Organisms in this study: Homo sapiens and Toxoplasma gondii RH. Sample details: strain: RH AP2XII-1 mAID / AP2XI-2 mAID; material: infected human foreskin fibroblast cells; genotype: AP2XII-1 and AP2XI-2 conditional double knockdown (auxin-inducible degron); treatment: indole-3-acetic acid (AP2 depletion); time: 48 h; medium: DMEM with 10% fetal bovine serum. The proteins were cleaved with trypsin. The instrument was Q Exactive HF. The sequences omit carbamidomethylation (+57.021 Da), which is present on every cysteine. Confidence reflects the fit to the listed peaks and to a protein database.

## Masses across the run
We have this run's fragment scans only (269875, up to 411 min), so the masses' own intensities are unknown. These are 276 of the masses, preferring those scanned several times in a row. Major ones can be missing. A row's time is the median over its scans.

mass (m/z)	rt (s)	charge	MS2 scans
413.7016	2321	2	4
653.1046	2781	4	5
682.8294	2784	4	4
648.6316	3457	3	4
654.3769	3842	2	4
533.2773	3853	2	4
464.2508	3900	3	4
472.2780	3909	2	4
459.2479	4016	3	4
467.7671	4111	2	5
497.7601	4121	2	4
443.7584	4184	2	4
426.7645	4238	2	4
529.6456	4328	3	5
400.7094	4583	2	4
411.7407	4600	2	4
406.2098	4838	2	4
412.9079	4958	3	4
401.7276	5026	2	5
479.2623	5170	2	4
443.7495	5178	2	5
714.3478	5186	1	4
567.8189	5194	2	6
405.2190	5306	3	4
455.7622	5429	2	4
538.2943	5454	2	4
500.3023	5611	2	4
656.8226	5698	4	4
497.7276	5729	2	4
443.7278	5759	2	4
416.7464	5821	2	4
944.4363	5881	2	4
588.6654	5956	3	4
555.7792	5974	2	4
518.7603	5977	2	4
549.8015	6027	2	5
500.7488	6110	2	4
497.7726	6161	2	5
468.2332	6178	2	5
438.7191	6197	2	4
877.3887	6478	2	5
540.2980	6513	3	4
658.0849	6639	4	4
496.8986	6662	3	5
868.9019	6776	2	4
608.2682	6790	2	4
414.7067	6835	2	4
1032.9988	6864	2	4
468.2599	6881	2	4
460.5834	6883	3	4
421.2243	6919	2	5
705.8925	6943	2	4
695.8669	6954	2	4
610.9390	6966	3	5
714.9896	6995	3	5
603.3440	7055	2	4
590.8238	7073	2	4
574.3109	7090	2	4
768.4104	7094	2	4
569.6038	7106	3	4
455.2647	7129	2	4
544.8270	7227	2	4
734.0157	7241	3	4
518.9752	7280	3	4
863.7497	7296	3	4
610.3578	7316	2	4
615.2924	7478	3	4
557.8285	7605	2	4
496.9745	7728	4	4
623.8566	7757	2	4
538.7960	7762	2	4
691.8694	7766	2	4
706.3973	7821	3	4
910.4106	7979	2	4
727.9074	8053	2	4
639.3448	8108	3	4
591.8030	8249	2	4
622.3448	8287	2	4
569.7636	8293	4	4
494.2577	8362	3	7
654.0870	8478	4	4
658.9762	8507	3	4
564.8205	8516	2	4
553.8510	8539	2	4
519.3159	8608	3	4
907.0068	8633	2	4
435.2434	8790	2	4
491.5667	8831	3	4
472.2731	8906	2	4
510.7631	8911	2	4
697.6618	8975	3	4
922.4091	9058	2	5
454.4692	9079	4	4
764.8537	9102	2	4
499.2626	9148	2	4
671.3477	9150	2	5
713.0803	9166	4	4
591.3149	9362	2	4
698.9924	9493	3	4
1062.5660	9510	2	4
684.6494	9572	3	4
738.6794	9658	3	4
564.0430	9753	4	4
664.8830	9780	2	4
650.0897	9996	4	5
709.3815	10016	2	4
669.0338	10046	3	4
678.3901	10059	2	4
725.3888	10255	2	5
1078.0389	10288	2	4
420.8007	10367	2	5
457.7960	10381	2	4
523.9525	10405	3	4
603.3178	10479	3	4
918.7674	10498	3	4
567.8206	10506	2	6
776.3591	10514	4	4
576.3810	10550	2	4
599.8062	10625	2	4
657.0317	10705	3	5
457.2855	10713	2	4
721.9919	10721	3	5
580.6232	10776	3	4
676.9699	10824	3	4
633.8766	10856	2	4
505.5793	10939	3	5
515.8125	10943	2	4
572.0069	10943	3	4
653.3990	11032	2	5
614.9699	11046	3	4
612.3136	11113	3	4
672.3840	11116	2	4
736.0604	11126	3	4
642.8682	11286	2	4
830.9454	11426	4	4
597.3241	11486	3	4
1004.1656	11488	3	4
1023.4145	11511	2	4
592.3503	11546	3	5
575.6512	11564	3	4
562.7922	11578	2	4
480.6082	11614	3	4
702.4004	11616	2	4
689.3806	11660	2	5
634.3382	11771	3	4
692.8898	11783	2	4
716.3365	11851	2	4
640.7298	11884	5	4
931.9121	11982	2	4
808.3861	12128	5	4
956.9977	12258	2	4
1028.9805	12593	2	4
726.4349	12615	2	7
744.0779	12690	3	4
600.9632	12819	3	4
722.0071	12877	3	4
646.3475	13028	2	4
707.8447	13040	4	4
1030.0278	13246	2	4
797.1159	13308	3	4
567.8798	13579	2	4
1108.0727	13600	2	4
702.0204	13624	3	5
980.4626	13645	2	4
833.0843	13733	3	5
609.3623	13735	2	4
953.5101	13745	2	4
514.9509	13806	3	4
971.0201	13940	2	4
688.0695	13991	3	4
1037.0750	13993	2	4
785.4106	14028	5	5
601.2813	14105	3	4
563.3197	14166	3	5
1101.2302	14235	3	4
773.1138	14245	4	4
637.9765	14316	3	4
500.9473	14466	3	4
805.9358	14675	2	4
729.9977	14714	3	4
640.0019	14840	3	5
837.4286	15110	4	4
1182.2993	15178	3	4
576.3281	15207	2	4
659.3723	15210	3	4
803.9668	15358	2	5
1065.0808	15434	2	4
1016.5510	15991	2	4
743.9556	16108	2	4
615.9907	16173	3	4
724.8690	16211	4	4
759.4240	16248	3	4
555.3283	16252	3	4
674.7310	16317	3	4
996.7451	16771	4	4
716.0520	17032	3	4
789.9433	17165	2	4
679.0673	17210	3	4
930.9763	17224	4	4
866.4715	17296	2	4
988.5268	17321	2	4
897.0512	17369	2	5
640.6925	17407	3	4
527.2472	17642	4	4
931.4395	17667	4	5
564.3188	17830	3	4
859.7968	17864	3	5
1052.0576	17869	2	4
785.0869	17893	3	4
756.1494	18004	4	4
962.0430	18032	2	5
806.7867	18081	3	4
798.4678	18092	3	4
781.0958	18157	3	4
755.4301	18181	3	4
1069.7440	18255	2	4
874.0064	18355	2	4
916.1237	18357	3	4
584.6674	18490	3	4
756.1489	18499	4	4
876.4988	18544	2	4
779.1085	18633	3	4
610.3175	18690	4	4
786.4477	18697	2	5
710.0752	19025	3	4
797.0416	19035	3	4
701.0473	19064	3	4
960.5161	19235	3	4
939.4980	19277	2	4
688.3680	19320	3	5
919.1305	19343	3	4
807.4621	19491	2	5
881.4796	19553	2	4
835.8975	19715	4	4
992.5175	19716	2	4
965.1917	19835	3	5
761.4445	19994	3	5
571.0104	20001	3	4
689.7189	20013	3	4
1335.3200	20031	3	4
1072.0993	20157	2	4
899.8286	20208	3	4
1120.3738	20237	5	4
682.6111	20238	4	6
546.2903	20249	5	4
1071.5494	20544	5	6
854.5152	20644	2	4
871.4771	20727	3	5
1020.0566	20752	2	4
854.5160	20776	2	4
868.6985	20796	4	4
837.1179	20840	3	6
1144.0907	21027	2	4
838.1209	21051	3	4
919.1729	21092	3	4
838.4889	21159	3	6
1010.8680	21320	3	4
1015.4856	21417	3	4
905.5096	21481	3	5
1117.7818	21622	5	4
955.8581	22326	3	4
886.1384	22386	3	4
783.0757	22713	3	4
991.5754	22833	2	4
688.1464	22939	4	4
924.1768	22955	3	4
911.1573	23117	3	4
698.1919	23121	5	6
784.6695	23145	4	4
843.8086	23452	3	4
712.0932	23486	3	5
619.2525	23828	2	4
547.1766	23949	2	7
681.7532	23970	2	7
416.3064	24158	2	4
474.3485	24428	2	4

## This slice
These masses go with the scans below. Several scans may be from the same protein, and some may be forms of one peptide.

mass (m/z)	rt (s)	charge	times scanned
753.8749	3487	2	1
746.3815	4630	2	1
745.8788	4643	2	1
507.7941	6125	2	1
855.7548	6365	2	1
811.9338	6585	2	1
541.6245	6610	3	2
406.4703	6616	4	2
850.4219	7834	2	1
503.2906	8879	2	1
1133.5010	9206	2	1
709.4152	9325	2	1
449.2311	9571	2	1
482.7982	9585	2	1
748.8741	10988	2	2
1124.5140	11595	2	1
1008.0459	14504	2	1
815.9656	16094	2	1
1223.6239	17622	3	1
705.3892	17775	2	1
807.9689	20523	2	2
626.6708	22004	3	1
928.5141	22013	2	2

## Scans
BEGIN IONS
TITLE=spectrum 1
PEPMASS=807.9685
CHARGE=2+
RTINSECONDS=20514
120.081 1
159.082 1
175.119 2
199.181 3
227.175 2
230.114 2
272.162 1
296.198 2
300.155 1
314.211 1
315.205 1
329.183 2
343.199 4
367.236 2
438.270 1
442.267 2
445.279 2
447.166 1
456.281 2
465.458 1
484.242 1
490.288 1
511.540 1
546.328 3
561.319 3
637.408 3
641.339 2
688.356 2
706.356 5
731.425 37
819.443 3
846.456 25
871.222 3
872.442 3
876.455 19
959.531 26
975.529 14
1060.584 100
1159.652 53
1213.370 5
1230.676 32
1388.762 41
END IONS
Fragment annotation: 175.119 y1, 199.181 a2, 227.175 b2, 230.114 int. SAA, 272.162 int. LSA, 296.198 b3-H2O, 314.211 b3, 329.183 int. SAAV, 343.199 int. LSAA, 367.236 b4-H2O, 438.270 b5-H2O, 456.281 b5, 490.288 y4, 561.319 y5, 731.425 y7, 846.456 y8, 959.531 y9, 1060.584 y10, 1159.652 y11, 1230.676 y12, 1388.762 y14
Interpretation: ILSAAVTLDGLAAMLR (confidence 99%)
From: Multi-pass transmembrane protein (BN1205_070580, B9PQM0, Toxoplasma gondii)

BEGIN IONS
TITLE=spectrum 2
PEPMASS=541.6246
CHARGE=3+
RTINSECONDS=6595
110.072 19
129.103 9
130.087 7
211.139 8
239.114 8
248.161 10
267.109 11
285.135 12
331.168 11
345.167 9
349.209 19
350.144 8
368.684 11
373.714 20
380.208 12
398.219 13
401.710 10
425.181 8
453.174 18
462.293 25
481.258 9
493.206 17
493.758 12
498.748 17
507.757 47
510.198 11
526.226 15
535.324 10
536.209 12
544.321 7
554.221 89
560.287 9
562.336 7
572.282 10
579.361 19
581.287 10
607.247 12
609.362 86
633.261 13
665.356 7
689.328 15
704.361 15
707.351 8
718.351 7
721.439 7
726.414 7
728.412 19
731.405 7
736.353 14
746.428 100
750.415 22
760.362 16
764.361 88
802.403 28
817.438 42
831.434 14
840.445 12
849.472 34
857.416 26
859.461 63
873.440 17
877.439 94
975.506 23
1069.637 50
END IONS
Fragment annotation: 110.072 imm. H, 129.103 y1-H2O, 130.087 y1-NH3, 239.114 int. HT, 248.161 y2, 267.109 int. EH, 285.135 int. HF, 349.209 y3, 373.714 y6^2+, 398.219 int. IHF, 425.181 a4, 453.174 b4, 462.293 y4, 498.748 b9-H2O^2+, 507.757 b9^2+, 526.226 a5, 535.324 y9^2+, 536.209 b5-H2O, 554.221 b5, 572.282 b10-H2O^2+, 581.287 b10^2+, 609.362 y5, 633.261 b6-H2O, 721.439 int. PIIHFL, 728.412 y6-H2O, 746.428 y6, 764.361 b7, 877.439 b8, 1069.637 y9
Interpretation: GEEHTPIIHFLTTK (confidence 99%)
From: Multi-pass transmembrane protein (BN1205_070580, B9PQM0, Toxoplasma gondii)

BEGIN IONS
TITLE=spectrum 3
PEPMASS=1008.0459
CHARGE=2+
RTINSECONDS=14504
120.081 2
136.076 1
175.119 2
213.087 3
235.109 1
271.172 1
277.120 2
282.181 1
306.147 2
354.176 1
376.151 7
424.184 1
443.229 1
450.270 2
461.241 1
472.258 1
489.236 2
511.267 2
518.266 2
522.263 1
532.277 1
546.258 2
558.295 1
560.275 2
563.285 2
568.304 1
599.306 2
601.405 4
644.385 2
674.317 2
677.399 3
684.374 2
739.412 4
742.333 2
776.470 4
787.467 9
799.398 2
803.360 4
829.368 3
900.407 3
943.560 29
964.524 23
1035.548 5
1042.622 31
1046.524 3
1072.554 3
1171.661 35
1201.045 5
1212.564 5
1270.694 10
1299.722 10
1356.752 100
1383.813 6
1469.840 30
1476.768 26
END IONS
Fragment annotation: 136.076 imm. Y, 175.119 y1, 213.087 int. PD, 376.151 int. PDY, 489.236 int. PDYL, 518.266 a5, 546.258 b5, 601.405 y5, 674.317 int. PDYLGQ, 787.467 y7, 943.560 y9, 1042.622 y10, 1171.661 y11, 1299.722 y12, 1356.752 y13, 1469.840 y14
Interpretation: VAPDYLGQEVGVGESLILR (confidence 99%)
From: DNA ligase (BN1205_039790, A0A0F7URP6, Toxoplasma gondii)

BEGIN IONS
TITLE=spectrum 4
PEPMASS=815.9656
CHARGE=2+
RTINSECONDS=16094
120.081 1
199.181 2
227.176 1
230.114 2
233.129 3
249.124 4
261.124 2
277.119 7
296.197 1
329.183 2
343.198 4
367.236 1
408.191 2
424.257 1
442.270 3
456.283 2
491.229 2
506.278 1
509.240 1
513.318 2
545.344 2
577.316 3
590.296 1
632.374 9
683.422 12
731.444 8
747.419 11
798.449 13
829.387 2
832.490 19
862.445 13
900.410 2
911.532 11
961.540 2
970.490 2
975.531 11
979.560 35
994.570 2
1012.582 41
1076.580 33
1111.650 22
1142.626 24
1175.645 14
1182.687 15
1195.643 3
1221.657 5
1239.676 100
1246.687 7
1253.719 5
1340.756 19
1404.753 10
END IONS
Compared with scan 1, the neutral mass is about 15.99 Da heavier. Recurring here: scan 1's b2 and b5. Moved by the same mass: that scan's y4 to 506.278, y5 to 577.316, y7 to 747.419, y8 to 862.445, y9 to 975.531.
Fragment annotation: 199.181 a2, 227.176 b2, 230.114 int. SAA, 296.197 b3-H2O, 329.183 int. SAAV, 343.198 int. LSAA, 367.236 b4-H2O, 456.283 b5, 506.278 y4, 513.318 y5-CH4SO, 577.316 y5, 683.422 y7-CH4SO, 747.419 y7, 798.449 y8-CH4SO, 862.445 y8, 911.532 y9-CH4SO, 975.531 y9, 1012.582 y10-CH4SO, 1076.580 y10, 1111.650 y11-CH4SO, 1175.645 y11, 1182.687 y12-CH4SO, 1246.687 y12, 1253.719 y13-CH4SO, 1340.756 y14-CH4SO, 1404.753 y14
Interpretation: ILSAAVTLDGLAAM(+15.99)LR (confidence 99%)
From: Multi-pass transmembrane protein (BN1205_070580, B9PQM0, Toxoplasma gondii)
Probable co-eluting peptide: FEIPYFTVSGITVR (2+), giving 277.119 b2, 545.344 y5, 632.374 y6, 731.444 y7, 832.490 y8, 979.560 y9, 1142.626 y10, 1239.676 y11

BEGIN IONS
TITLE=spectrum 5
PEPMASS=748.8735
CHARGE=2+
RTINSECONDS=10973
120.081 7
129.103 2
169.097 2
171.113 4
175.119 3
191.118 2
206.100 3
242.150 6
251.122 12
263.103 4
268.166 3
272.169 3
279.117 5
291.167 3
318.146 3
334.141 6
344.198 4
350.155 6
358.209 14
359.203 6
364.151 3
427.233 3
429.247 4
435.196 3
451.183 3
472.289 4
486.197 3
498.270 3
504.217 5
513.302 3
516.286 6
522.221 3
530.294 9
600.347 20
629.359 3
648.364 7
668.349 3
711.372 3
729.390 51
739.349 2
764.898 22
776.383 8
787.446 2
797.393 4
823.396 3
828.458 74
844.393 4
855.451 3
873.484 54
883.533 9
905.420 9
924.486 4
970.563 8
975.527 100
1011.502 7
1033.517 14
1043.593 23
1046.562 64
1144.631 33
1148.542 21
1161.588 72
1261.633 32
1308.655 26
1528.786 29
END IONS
Fragment annotation: 120.081 imm. F, 175.119 y1, 242.150 int. QI, 263.103 int. FD, 272.169 y2, 318.146 b3-H2O, 334.141 int. FDA, 359.203 y3, 364.151 int. TFD, 451.183 b4, 472.289 y4, 522.221 b5, 600.347 y5, 711.372 y6-H2O, 729.390 y6, 828.458 y7, 975.527 y8, 1046.562 y9, 1161.588 y10, 1308.655 y11
Interpretation: STFDAFVEQISPR (confidence 99%)
From: Peptidase domain-containin Ubiquilin-4 (BN1205_095700, A0A125YU42, Toxoplasma gondii)

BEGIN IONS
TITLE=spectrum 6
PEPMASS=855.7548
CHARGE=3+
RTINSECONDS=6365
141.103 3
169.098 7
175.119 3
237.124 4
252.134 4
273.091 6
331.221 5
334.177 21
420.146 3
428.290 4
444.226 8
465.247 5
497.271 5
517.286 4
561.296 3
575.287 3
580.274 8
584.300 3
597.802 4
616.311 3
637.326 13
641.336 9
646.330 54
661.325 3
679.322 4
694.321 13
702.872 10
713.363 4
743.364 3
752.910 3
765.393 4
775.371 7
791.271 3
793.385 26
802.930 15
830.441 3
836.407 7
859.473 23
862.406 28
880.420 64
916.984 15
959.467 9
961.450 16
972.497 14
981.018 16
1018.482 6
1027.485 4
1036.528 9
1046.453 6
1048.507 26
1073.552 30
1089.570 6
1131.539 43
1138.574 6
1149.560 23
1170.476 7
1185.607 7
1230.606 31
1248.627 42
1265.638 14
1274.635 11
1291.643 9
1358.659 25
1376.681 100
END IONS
Fragment annotation: 175.119 y1, 273.091 b2-H2O, 331.221 y2, 420.146 b3, 517.286 y4, 597.802 y10^2+, 637.326 y11-H2O^2+, 646.330 y11^2+, 702.872 y12^2+, 802.930 y14^2+, 859.473 y15^2+, 916.984 y16^2+, 972.497 y17-NH3^2+, 981.018 y17^2+, 1036.528 y18-NH3^2+, 1073.552 y19^2+, 1274.635 y11-NH3, 1291.643 y11
Interpretation: (+42.01)-TM(+15.99)EGQQDLTVIPPLSHQDADRR (confidence 99%)
From: Peptidase domain-containin Ubiquilin-4 (BN1205_095700, A0A125YU42, Toxoplasma gondii)

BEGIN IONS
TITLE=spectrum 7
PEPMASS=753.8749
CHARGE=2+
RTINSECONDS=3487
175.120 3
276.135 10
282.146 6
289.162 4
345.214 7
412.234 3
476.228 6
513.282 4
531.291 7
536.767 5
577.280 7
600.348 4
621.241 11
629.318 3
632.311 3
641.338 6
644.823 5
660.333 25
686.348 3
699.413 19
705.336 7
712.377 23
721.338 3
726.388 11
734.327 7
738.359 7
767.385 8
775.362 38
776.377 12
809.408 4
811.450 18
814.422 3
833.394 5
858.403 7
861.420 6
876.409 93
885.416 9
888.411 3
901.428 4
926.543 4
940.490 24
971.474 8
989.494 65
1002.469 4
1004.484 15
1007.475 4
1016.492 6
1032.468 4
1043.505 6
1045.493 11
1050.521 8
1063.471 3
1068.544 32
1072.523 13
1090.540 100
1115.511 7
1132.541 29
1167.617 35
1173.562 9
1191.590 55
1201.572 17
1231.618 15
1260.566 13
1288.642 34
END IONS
Fragment annotation: 175.120 y1, 276.135 b2, 412.234 y4-CH4SO, 476.228 y4, 513.282 y5-CH4SO, 577.280 y5, 632.311 b5, 641.338 y6-CH4SO, 705.336 y6, 712.377 y7-CH4SO, 776.377 y7, 811.450 y8-CH4SO, 858.403 y8-NH3, 940.490 y9-CH4SO, 1004.484 y9, 1068.544 y10-CH4SO, 1115.511 y10-NH3, 1132.541 y10, 1167.617 y11-CH4SO, 1231.618 y11
Interpretation: FQVQEVAQTPM(+15.99)GR (confidence 90%)
From: Peptidase domain-containin Ubiquilin-4 (BN1205_095700, A0A125YU42, Toxoplasma gondii)
Probable co-eluting peptide: TDPTTLTDEEINR (2+), giving 289.162 y2, 531.291 y4, 629.318 b6, 660.333 y5, 775.362 y6, 876.409 y7, 989.494 y8, 1090.540 y9, 1191.590 y10, 1288.642 y11

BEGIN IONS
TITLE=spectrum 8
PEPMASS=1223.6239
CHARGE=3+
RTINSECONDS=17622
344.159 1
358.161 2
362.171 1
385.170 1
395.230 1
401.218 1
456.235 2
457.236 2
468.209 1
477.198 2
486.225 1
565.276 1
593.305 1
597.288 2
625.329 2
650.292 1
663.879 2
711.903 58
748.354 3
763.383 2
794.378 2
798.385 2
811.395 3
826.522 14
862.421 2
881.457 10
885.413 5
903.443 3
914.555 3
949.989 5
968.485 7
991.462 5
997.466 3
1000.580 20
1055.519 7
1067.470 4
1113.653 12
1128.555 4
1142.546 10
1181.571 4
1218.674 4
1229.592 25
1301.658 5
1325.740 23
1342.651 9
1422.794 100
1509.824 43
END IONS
Fragment annotation: 385.170 int. PASE, 401.218 b3, 597.288 int. PPDISS, 711.903 y14^2+, 798.385 b7-H2O, 826.522 y8, 885.413 b8-H2O, 1000.580 y10, 1113.653 y11, 1181.571 b11-H2O, 1325.740 y13, 1422.794 y14, 1509.824 y15
Interpretation: TLWTQGESPQAVAASPASETFSPPDISSPLATVLGR (confidence 60%)
From: Peptidase domain-containin Ubiquilin-4 (BN1205_095700, A0A125YU42, Toxoplasma gondii), if the peptide is right

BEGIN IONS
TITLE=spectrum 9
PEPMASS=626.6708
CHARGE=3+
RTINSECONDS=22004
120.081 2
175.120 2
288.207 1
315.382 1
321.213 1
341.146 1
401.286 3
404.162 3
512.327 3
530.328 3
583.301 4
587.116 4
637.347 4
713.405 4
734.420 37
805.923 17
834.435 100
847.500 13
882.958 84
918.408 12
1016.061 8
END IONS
Fragment annotation: 120.081 imm. F, 175.120 y1, 288.207 y2, 401.286 y3, 530.328 y4, 734.420 y6, 805.923 y14^2+, 834.435 y15^2+, 847.500 y7, 882.958 y16^2+, 918.408 b9
Interpretation: IPGGEEALELLGFELLR and a sodium ion in place of a proton (+21.982 Da), position not fixed by the fragments (confidence 90%)
From: Peptidase domain-containin Ubiquilin-4 (BN1205_095700, A0A125YU42, Toxoplasma gondii)

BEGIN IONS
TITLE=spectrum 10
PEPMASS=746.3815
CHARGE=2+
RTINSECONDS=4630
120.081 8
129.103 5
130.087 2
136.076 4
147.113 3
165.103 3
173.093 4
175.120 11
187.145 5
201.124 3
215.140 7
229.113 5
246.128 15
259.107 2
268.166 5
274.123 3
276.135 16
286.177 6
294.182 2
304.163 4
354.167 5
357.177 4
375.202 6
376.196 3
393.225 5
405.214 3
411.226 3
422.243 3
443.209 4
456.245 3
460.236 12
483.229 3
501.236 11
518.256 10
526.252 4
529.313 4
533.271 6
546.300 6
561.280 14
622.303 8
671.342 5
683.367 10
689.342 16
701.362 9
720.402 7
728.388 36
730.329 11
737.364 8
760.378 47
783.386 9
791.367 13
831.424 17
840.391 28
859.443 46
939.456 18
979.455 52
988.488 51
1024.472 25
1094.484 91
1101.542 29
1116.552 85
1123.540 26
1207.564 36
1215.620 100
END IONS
Fragment annotation: 120.081 imm. F, 175.120 y1, 259.107 b2-NH3, 276.135 b2, 357.177 int. VQE, 375.202 b3, 443.209 y4-NH3, 456.245 int. VQEV, 460.236 y4, 561.280 y5, 689.342 y6, 737.364 parent-NH3^2+, 760.378 y7, 859.443 y8, 988.488 y9, 1116.552 y10, 1215.620 y11
Interpretation: FQVQEVAQTPMGR at M+1 (confidence 99%)
From: Peptidase domain-containin Ubiquilin-4 (BN1205_095700, A0A125YU42, Toxoplasma gondii)

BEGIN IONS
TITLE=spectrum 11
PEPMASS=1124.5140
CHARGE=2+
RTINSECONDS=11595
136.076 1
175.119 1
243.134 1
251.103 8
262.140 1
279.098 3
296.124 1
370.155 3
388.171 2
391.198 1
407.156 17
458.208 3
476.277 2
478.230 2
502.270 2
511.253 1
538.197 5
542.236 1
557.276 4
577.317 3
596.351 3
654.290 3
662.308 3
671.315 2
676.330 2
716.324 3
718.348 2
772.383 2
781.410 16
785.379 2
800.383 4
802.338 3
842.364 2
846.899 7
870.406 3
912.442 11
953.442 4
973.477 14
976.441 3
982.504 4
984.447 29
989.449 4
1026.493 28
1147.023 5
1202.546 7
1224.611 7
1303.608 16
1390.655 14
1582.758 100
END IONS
Fragment annotation: 136.076 imm. Y, 251.103 a2, 262.140 y2, 279.098 b2, 407.156 b3, 458.208 int. MQPT, 476.277 y4, 538.197 b4, 557.276 int. PTCVV, 577.317 y5, 671.315 int. PTCVVN, 781.410 y7, 846.899 y15-H2O^2+, 912.442 y8, 1026.493 y9, 1582.758 y14
Interpretation: DYQMQPTCVVNMGFTTIDK (confidence 99%)
From: Peptidase domain-containin Ubiquilin-4 (BN1205_095700, A0A125YU42, Toxoplasma gondii)

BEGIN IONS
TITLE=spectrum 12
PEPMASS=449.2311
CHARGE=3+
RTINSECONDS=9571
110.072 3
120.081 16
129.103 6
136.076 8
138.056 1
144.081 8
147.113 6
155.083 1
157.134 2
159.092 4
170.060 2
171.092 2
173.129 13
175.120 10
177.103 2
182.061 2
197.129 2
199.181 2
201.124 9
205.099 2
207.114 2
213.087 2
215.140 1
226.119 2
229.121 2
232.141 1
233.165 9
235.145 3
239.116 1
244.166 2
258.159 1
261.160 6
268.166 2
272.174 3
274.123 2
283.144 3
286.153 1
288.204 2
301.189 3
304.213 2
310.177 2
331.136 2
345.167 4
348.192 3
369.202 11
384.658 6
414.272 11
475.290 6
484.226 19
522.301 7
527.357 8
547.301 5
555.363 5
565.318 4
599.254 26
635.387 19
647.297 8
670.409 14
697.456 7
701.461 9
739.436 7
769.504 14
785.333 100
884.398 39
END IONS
Fragment annotation: 110.072 imm. H, 120.081 imm. F, 159.092 imm. W, 173.129 a2, 175.120 y1, 201.124 b2, 233.165 int. IF-CO, 258.159 int. VW-CO, 261.160 int. IF, 286.153 int. VW, 369.202 y3, 384.658 y6-NH3^2+, 484.226 y4, 599.254 y5, 785.333 y6, 884.398 y7
Interpretation: SLIFVWDDGHR at M+1 (confidence 98%)
From: MRP family domain-containing protein (BN1205_009990, B9QI48, Toxoplasma gondii)

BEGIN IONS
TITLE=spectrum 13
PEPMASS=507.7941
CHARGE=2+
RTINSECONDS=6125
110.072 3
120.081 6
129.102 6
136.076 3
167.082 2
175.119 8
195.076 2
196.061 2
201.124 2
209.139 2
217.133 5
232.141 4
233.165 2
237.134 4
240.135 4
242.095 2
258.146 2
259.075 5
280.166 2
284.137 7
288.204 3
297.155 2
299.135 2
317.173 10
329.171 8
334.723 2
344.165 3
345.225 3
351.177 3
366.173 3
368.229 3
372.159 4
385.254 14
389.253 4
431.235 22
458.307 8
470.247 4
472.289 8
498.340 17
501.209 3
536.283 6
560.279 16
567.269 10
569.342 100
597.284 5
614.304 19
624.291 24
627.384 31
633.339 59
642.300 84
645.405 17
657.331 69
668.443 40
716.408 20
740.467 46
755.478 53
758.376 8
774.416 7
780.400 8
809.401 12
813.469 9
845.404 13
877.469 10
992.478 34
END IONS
Fragment annotation: 175.119 y1, 232.141 y2, 242.095 b2-H2O, 334.723 y6^2+, 345.225 y3, 458.307 y4, 668.443 y6, 755.478 y7
Interpretation: QMSPLLLGR (confidence 90%)
From: Peptidase domain-containin Ubiquilin-4 (BN1205_095700, A0A125YU42, Toxoplasma gondii)
Probable co-eluting peptide: HVGGFSGPFPM(+15.99)TLR (3+), giving 237.134 b2, 288.204 y2, 351.177 b4, 389.253 y3, 536.283 y4, 633.339 y5, 642.300 b7

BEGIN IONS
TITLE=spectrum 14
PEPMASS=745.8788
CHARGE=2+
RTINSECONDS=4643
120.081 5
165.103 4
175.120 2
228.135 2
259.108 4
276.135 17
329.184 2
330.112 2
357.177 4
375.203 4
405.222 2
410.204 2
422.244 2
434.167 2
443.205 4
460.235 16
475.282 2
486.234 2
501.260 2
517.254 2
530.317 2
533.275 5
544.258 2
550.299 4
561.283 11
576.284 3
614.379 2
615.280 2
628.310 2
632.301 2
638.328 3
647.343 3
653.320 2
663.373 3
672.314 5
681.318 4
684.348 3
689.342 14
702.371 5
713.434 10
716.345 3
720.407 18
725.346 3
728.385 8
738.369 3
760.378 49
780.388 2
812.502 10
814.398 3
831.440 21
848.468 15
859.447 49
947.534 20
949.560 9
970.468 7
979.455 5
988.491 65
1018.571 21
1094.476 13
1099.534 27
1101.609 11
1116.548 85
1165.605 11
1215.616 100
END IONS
Compared with scan 7, the neutral mass is about 15.99 Da lighter. The peaks in common include scan 7's b2, b5 and y1. Shifted by that mass: scan 7's y4 to 460.235, y5 to 561.283, y6 to 689.342, y7 to 760.378, y9 to 988.491.
Fragment annotation: 120.081 imm. F, 175.120 y1, 228.135 int. QV, 259.108 b2-NH3, 276.135 b2, 357.177 int. VQE, 375.203 b3, 443.205 y4-NH3, 460.235 y4, 486.234 b4-NH3, 544.258 y5-NH3, 561.283 y5, 615.280 b5-NH3, 632.301 b5, 672.314 y6-NH3, 689.342 y6, 760.378 y7, 859.447 y8, 988.491 y9, 1116.548 y10, 1215.616 y11
Interpretation: FQVQEVAQTPMGR (confidence 99%)
From: Peptidase domain-containin Ubiquilin-4 (BN1205_095700, A0A125YU42, Toxoplasma gondii)

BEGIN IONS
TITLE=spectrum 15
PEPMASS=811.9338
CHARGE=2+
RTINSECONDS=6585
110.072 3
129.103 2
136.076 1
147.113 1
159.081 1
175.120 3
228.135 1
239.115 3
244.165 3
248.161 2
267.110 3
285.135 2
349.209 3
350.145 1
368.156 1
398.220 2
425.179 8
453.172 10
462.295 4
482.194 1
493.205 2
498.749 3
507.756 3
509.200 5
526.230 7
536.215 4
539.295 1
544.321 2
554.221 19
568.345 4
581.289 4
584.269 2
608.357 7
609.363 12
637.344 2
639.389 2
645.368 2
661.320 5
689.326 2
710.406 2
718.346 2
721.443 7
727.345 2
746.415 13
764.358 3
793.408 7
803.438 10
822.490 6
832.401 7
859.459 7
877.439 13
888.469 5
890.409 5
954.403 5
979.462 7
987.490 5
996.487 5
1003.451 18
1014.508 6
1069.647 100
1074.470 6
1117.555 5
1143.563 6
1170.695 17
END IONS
The same neutral mass as scan 2, at another charge and at about the same time. Shared peaks include scan 2's b9^2+, b10^2+, y2, y3, y4, y5, y6 and y9.
Fragment annotation: 110.072 imm. H, 129.103 y1-H2O, 147.113 y1, 239.115 int. HT, 248.161 y2, 267.110 int. EH, 285.135 int. HF, 349.209 y3, 350.145 int. EHT-H2O, 368.156 int. EHT, 398.220 int. IHF, 425.179 a4, 453.172 b4, 462.295 y4, 498.749 b9-H2O^2+, 507.756 b9^2+, 526.230 a5, 536.215 b5-H2O, 554.221 b5, 581.289 b10^2+, 608.357 int. PIIHF, 609.363 y5, 645.368 y11-H2O^2+, 721.443 int. PIIHFL, 746.415 y6, 764.358 b7, 877.439 b8, 996.487 b9-H2O, 1014.508 b9, 1069.647 y9, 1143.563 b10-H2O, 1170.695 y10
Interpretation: GEEHTPIIHFLTTK (confidence 99%)
From: Multi-pass transmembrane protein (BN1205_070580, B9PQM0, Toxoplasma gondii)

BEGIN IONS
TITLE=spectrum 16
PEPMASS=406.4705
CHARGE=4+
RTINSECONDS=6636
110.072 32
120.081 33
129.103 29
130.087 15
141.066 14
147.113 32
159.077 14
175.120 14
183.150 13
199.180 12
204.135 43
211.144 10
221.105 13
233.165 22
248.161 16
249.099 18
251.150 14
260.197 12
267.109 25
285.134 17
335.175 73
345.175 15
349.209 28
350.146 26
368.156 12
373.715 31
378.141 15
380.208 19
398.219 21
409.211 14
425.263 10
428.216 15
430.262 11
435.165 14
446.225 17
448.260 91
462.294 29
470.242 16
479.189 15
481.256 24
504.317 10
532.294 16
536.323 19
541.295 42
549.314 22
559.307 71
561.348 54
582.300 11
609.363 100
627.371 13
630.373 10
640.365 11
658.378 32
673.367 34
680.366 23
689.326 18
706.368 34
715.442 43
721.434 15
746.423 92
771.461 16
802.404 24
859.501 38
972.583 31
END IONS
The same neutral mass as scan 15, at another charge. Recurring here: that scan's y1, y2, y3, y4, y5 and y6.
Fragment annotation: 110.072 imm. H, 120.081 imm. F, 129.103 y1-H2O, 130.087 y1-NH3, 147.113 y1, 159.077 a2, 248.161 y2, 349.209 y3, 350.146 int. EHT-H2O, 368.156 int. EHT, 373.715 y6^2+, 398.219 int. IHF, 430.262 y7^2+, 435.165 b4-H2O, 462.294 y4, 609.363 y5, 746.423 y6, 859.501 y7, 972.583 y8
Interpretation: GEEHTPIIHFLTTK (confidence 99%)
From: Multi-pass transmembrane protein (BN1205_070580, B9PQM0, Toxoplasma gondii)

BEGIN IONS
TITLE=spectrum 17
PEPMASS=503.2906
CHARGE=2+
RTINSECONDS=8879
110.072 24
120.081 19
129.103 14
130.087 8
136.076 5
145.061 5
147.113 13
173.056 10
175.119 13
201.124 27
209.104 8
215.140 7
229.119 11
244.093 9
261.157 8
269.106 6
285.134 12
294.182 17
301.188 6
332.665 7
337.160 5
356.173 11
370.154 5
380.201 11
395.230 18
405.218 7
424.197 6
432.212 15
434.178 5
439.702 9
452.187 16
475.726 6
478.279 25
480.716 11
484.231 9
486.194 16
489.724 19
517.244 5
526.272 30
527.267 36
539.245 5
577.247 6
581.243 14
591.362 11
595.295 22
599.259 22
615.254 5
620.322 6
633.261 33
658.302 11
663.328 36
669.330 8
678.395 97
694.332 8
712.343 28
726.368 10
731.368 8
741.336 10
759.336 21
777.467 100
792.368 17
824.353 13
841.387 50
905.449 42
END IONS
Fragment annotation: 120.081 imm. F, 175.119 y1, 201.124 a2, 229.119 b2, 478.279 y4, 591.362 y5, 678.395 y6, 777.467 y7
Interpretation: DIVSLGFVR (confidence 99%)
From: MRP family domain-containing protein (BN1205_009990, B9QI48, Toxoplasma gondii)

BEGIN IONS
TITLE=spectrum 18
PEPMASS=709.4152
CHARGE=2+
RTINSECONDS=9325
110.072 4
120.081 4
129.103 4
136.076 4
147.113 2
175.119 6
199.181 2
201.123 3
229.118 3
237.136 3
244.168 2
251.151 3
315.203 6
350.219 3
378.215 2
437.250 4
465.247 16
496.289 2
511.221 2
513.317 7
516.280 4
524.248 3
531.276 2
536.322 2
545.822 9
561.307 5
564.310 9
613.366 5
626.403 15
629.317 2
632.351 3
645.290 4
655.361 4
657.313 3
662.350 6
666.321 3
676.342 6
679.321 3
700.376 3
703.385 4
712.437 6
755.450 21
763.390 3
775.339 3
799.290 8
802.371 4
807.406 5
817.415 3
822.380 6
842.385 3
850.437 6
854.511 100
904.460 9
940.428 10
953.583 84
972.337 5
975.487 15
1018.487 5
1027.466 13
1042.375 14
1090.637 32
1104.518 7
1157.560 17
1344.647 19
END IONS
Fragment annotation: 110.072 imm. H, 175.119 y1, 201.123 int. VE-CO, 229.118 int. VE, 237.136 int. HV, 251.151 int. LH, 350.219 int. VLH, 437.250 a4, 465.247 b4, 496.289 y5-NH3, 513.317 y5, 536.322 a5, 545.822 y10^2+, 564.310 b5, 626.403 y6, 755.450 y7, 854.511 y8, 953.583 y9, 1090.637 y10
Interpretation: DVLHVVELPAAVR (confidence 99%)
From: WD domain, G-beta repeat protein (BN1205_057870, B9QJ72, Toxoplasma gondii)

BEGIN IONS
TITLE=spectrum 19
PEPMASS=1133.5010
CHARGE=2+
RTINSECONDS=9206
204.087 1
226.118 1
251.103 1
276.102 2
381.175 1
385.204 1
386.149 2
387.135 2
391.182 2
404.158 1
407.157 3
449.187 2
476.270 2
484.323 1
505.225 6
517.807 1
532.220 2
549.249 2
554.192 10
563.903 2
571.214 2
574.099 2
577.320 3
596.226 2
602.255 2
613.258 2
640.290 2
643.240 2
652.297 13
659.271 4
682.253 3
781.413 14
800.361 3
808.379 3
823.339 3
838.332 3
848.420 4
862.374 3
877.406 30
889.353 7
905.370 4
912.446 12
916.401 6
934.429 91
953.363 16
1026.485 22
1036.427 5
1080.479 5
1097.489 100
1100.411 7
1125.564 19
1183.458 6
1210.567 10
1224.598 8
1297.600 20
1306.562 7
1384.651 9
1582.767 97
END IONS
Fragment annotation: 251.103 a2, 404.158 int. QM(+15.99)Q, 407.157 b3, 476.270 y4, 554.192 b4, 577.320 y5, 682.253 b5, 781.413 y7, 912.446 y8, 1026.485 y9, 1125.564 y10, 1384.651 y12, 1582.767 y14
Interpretation: DYQM(+15.99)QPTCVVNMGFTTIDK at M+2 (confidence 75%) or DYQM(+15.99)Q(+0.98)PTCVVNMGFTTIDK at M+1 (confidence 10%)
From: Peptidase domain-containin Ubiquilin-4 (BN1205_095700, A0A125YU42, Toxoplasma gondii)

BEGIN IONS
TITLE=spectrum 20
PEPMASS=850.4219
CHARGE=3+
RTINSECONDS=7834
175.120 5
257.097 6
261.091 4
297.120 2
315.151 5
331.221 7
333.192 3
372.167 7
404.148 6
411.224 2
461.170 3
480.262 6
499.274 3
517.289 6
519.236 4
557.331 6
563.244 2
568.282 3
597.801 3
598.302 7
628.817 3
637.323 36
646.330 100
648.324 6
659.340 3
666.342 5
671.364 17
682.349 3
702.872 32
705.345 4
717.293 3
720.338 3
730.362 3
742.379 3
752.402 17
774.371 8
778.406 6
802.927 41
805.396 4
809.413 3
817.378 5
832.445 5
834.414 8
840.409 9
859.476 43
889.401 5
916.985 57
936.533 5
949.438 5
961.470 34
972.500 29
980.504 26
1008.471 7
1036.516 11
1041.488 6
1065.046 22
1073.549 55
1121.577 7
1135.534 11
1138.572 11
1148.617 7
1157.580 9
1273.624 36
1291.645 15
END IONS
Relative to scan 6, this peptide measures about 16.00 Da lighter. Recurring here: that scan's y10^2+, y11, y11^2+, y12^2+, y14^2+, y15^2+, y16^2+ and y19^2+. Moved by the same mass: that scan's b3 to 404.148.
Fragment annotation: 175.120 y1, 257.097 b2-H2O, 261.091 int. ME, 331.221 y2, 404.148 b3, 461.170 b4, 499.274 y4-H2O, 517.289 y4, 597.801 y10^2+, 637.323 y11-H2O^2+, 646.330 y11^2+, 702.872 y12^2+, 717.293 b6, 752.402 y13^2+, 802.927 y14^2+, 859.476 y15^2+, 916.985 y16^2+, 972.500 y17-NH3^2+, 1008.471 b18-NH3^2+, 1036.516 y18-NH3^2+, 1065.046 y19-NH3^2+, 1073.549 y19^2+, 1273.624 y11-H2O, 1291.645 y11
Interpretation: (+42.01)-TMEGQQDLTVIPPLSHQDADRR (confidence 99%)
From: Peptidase domain-containin Ubiquilin-4 (BN1205_095700, A0A125YU42, Toxoplasma gondii)

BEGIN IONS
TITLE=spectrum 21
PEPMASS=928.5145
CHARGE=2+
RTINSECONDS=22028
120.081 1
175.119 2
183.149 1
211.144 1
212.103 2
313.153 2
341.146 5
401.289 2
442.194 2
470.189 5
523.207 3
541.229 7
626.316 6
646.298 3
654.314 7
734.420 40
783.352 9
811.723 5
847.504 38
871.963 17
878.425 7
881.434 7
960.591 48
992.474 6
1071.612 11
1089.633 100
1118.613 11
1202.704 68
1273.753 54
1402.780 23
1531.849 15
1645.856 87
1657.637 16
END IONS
Relative to scan 9, this peptide measures about 21.98 Da lighter. Recurring here: that scan's y1, y3, y6 and y7. Shifted by that mass, divided by the ion's charge: that scan's y16^2+ to 871.963.
Fragment annotation: 120.081 imm. F, 175.119 y1, 183.149 a2, 211.144 b2, 212.103 int. PGG, 341.146 int. PGGE, 401.289 y3, 470.189 int. PGGEE, 541.229 int. PGGEEA, 626.316 a7, 654.314 b7, 734.420 y6, 847.504 y7, 871.963 y16^2+, 878.425 b9-H2O, 960.591 y8, 1071.612 y9-H2O, 1089.633 y9, 1202.704 y10, 1273.753 y11, 1402.780 y12, 1531.849 y13, 1645.856 y15
Interpretation: IPGGEEALELLGFELLR (confidence 99%)
From: Peptidase domain-containin Ubiquilin-4 (BN1205_095700, A0A125YU42, Toxoplasma gondii)

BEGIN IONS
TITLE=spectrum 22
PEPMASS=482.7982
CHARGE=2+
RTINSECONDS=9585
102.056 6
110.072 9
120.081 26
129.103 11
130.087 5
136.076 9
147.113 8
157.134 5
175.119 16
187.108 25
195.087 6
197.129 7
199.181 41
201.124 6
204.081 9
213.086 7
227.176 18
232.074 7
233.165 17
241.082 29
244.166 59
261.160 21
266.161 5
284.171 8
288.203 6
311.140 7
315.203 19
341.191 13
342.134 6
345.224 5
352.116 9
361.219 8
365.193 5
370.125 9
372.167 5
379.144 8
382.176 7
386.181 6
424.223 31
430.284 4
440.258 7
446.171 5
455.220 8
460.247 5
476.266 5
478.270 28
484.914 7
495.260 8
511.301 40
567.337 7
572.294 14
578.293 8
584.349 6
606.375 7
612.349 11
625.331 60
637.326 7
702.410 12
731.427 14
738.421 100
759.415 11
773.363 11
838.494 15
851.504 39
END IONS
Fragment annotation: 120.081 imm. F, 129.103 y1-H2O, 130.087 y1-NH3, 136.076 imm. Y, 147.113 y1, 199.181 a2, 227.176 b2, 233.165 int. LF-CO, 244.166 y2, 261.160 int. LF, 311.140 int. FY, 315.203 y3, 382.176 int. FYA, 424.223 int. LFY, 478.270 y4, 495.260 int. LFYA, 625.331 y5, 738.421 y6, 851.504 y7
Interpretation: LLLFYAPK (confidence 99%)
From: DNA ligase (BN1205_039790, A0A0F7URP6, Toxoplasma gondii)

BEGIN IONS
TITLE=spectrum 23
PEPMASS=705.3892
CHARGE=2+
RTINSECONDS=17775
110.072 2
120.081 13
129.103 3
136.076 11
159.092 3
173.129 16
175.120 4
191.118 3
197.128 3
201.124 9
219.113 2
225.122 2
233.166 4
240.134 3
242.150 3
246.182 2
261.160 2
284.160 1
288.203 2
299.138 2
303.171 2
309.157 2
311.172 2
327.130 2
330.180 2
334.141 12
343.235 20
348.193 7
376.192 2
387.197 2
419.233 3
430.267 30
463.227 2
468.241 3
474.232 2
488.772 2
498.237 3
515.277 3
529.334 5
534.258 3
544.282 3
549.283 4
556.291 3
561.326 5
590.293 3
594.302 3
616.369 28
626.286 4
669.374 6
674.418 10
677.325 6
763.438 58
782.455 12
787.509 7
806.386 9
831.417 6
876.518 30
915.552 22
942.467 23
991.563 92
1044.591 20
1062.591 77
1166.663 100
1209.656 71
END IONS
Fragment annotation: 120.081 imm. F, 129.103 y1-H2O, 173.129 a2, 191.118 int. FA-CO, 197.128 int. PV, 201.124 b2, 219.113 int. FA, 233.166 int. LF-CO, 246.182 y2, 261.160 int. LF, 284.160 int. VSP, 330.180 b3-H2O, 334.141 int. FAD, 343.235 y3, 348.193 b3, 419.233 b4, 430.267 y4, 529.334 y5, 534.258 b5, 616.369 y6, 763.438 y7, 876.518 y8, 1062.591 y10, 1209.656 y11
Interpretation: SLFADLFSVSPVK (confidence 99%)
From: WD domain, G-beta repeat protein (BN1205_057870, B9QJ72, Toxoplasma gondii)

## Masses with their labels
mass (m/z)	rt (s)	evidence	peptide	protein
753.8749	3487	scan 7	FQVQEVAQTPM(+15.99)GR	Peptidase domain-containin Ubiquilin-4 (A0A125YU42)
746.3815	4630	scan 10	FQVQEVAQTPMGR at M+1	Peptidase domain-containin Ubiquilin-4 (A0A125YU42)
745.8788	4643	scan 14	FQVQEVAQTPMGR	Peptidase domain-containin Ubiquilin-4 (A0A125YU42)
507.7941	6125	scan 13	QMSPLLLGR	Peptidase domain-containin Ubiquilin-4 (A0A125YU42)
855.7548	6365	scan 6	(+42.01)-TM(+15.99)EGQQDLTVIPPLSHQDADRR	Peptidase domain-containin Ubiquilin-4 (A0A125YU42)
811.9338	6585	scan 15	GEEHTPIIHFLTTK	Multi-pass transmembrane protein (B9PQM0)
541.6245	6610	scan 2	GEEHTPIIHFLTTK	Multi-pass transmembrane protein (B9PQM0)
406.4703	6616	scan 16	GEEHTPIIHFLTTK	Multi-pass transmembrane protein (B9PQM0)
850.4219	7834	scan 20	(+42.01)-TMEGQQDLTVIPPLSHQDADRR	Peptidase domain-containin Ubiquilin-4 (A0A125YU42)
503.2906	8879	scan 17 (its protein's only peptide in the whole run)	DIVSLGFVR	MRP family domain-containing protein (B9QI48) (rests on one peptide)
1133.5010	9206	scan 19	DYQM(+15.99)QPTCVVNMGFTTIDK at M+2 (uncertain)	Peptidase domain-containin Ubiquilin-4 (A0A125YU42)
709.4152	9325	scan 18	DVLHVVELPAAVR	WD domain, G-beta repeat protein (B9QJ72)
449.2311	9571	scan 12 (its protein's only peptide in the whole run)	SLIFVWDDGHR at M+1	MRP family domain-containing protein (B9QI48) (rests on one peptide)
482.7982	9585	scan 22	LLLFYAPK	DNA ligase (A0A0F7URP6)
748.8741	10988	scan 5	STFDAFVEQISPR	Peptidase domain-containin Ubiquilin-4 (A0A125YU42)
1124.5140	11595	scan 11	DYQMQPTCVVNMGFTTIDK	Peptidase domain-containin Ubiquilin-4 (A0A125YU42)
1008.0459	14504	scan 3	VAPDYLGQEVGVGESLILR	DNA ligase (A0A0F7URP6)
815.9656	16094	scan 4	ILSAAVTLDGLAAM(+15.99)LR	Multi-pass transmembrane protein (B9PQM0)
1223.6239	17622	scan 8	TLWTQGESPQAVAASPASETFSPPDISSPLATVLGR (uncertain)	Peptidase domain-containin Ubiquilin-4 (A0A125YU42), if the peptide is right
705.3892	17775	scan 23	SLFADLFSVSPVK	WD domain, G-beta repeat protein (B9QJ72)
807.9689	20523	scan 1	ILSAAVTLDGLAAMLR	Multi-pass transmembrane protein (B9PQM0)
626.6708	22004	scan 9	IPGGEEALELLGFELLR, carrying a sodium ion in place of a proton (+21.982 Da) at an undetermined site	Peptidase domain-containin Ubiquilin-4 (A0A125YU42)
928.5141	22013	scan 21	IPGGEEALELLGFELLR	Peptidase domain-containin Ubiquilin-4 (A0A125YU42)

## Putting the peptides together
- Scans 1, 2, 4, 15 and 16: 2 peptides of Multi-pass transmembrane protein (BN1205_070580, B9PQM0, Toxoplasma gondii). These scans cover residues 58-71 and 153-168 of its 389 residues.
- Scans 3 and 22: 2 peptides of DNA ligase (BN1205_039790, A0A0F7URP6, Toxoplasma gondii). These scans cover residues 622-629 and 642-660 of its 1339 residues.
- Scans 5, 6, 7, 9, 10, 11, 13, 14, 19, 20 and 21: 6 peptides of Peptidase domain-containin Ubiquilin-4 (BN1205_095700, A0A125YU42, Toxoplasma gondii). These scans cover residues 2-23, 40-48, 82-113, 148-160 and 271-287 of its 417 residues. Scan 8 may belong here too.
- Scans 12 and 17: 2 peptides of MRP family domain-containing protein (BN1205_009990, B9QI48, Toxoplasma gondii). These scans cover residues 58-66 and 597-607 of its 644 residues.
- Scans 18 and 23: 2 peptides of WD domain, G-beta repeat protein (BN1205_057870, B9QJ72, Toxoplasma gondii). These scans cover residues 29-41 and 221-233 of its 597 residues.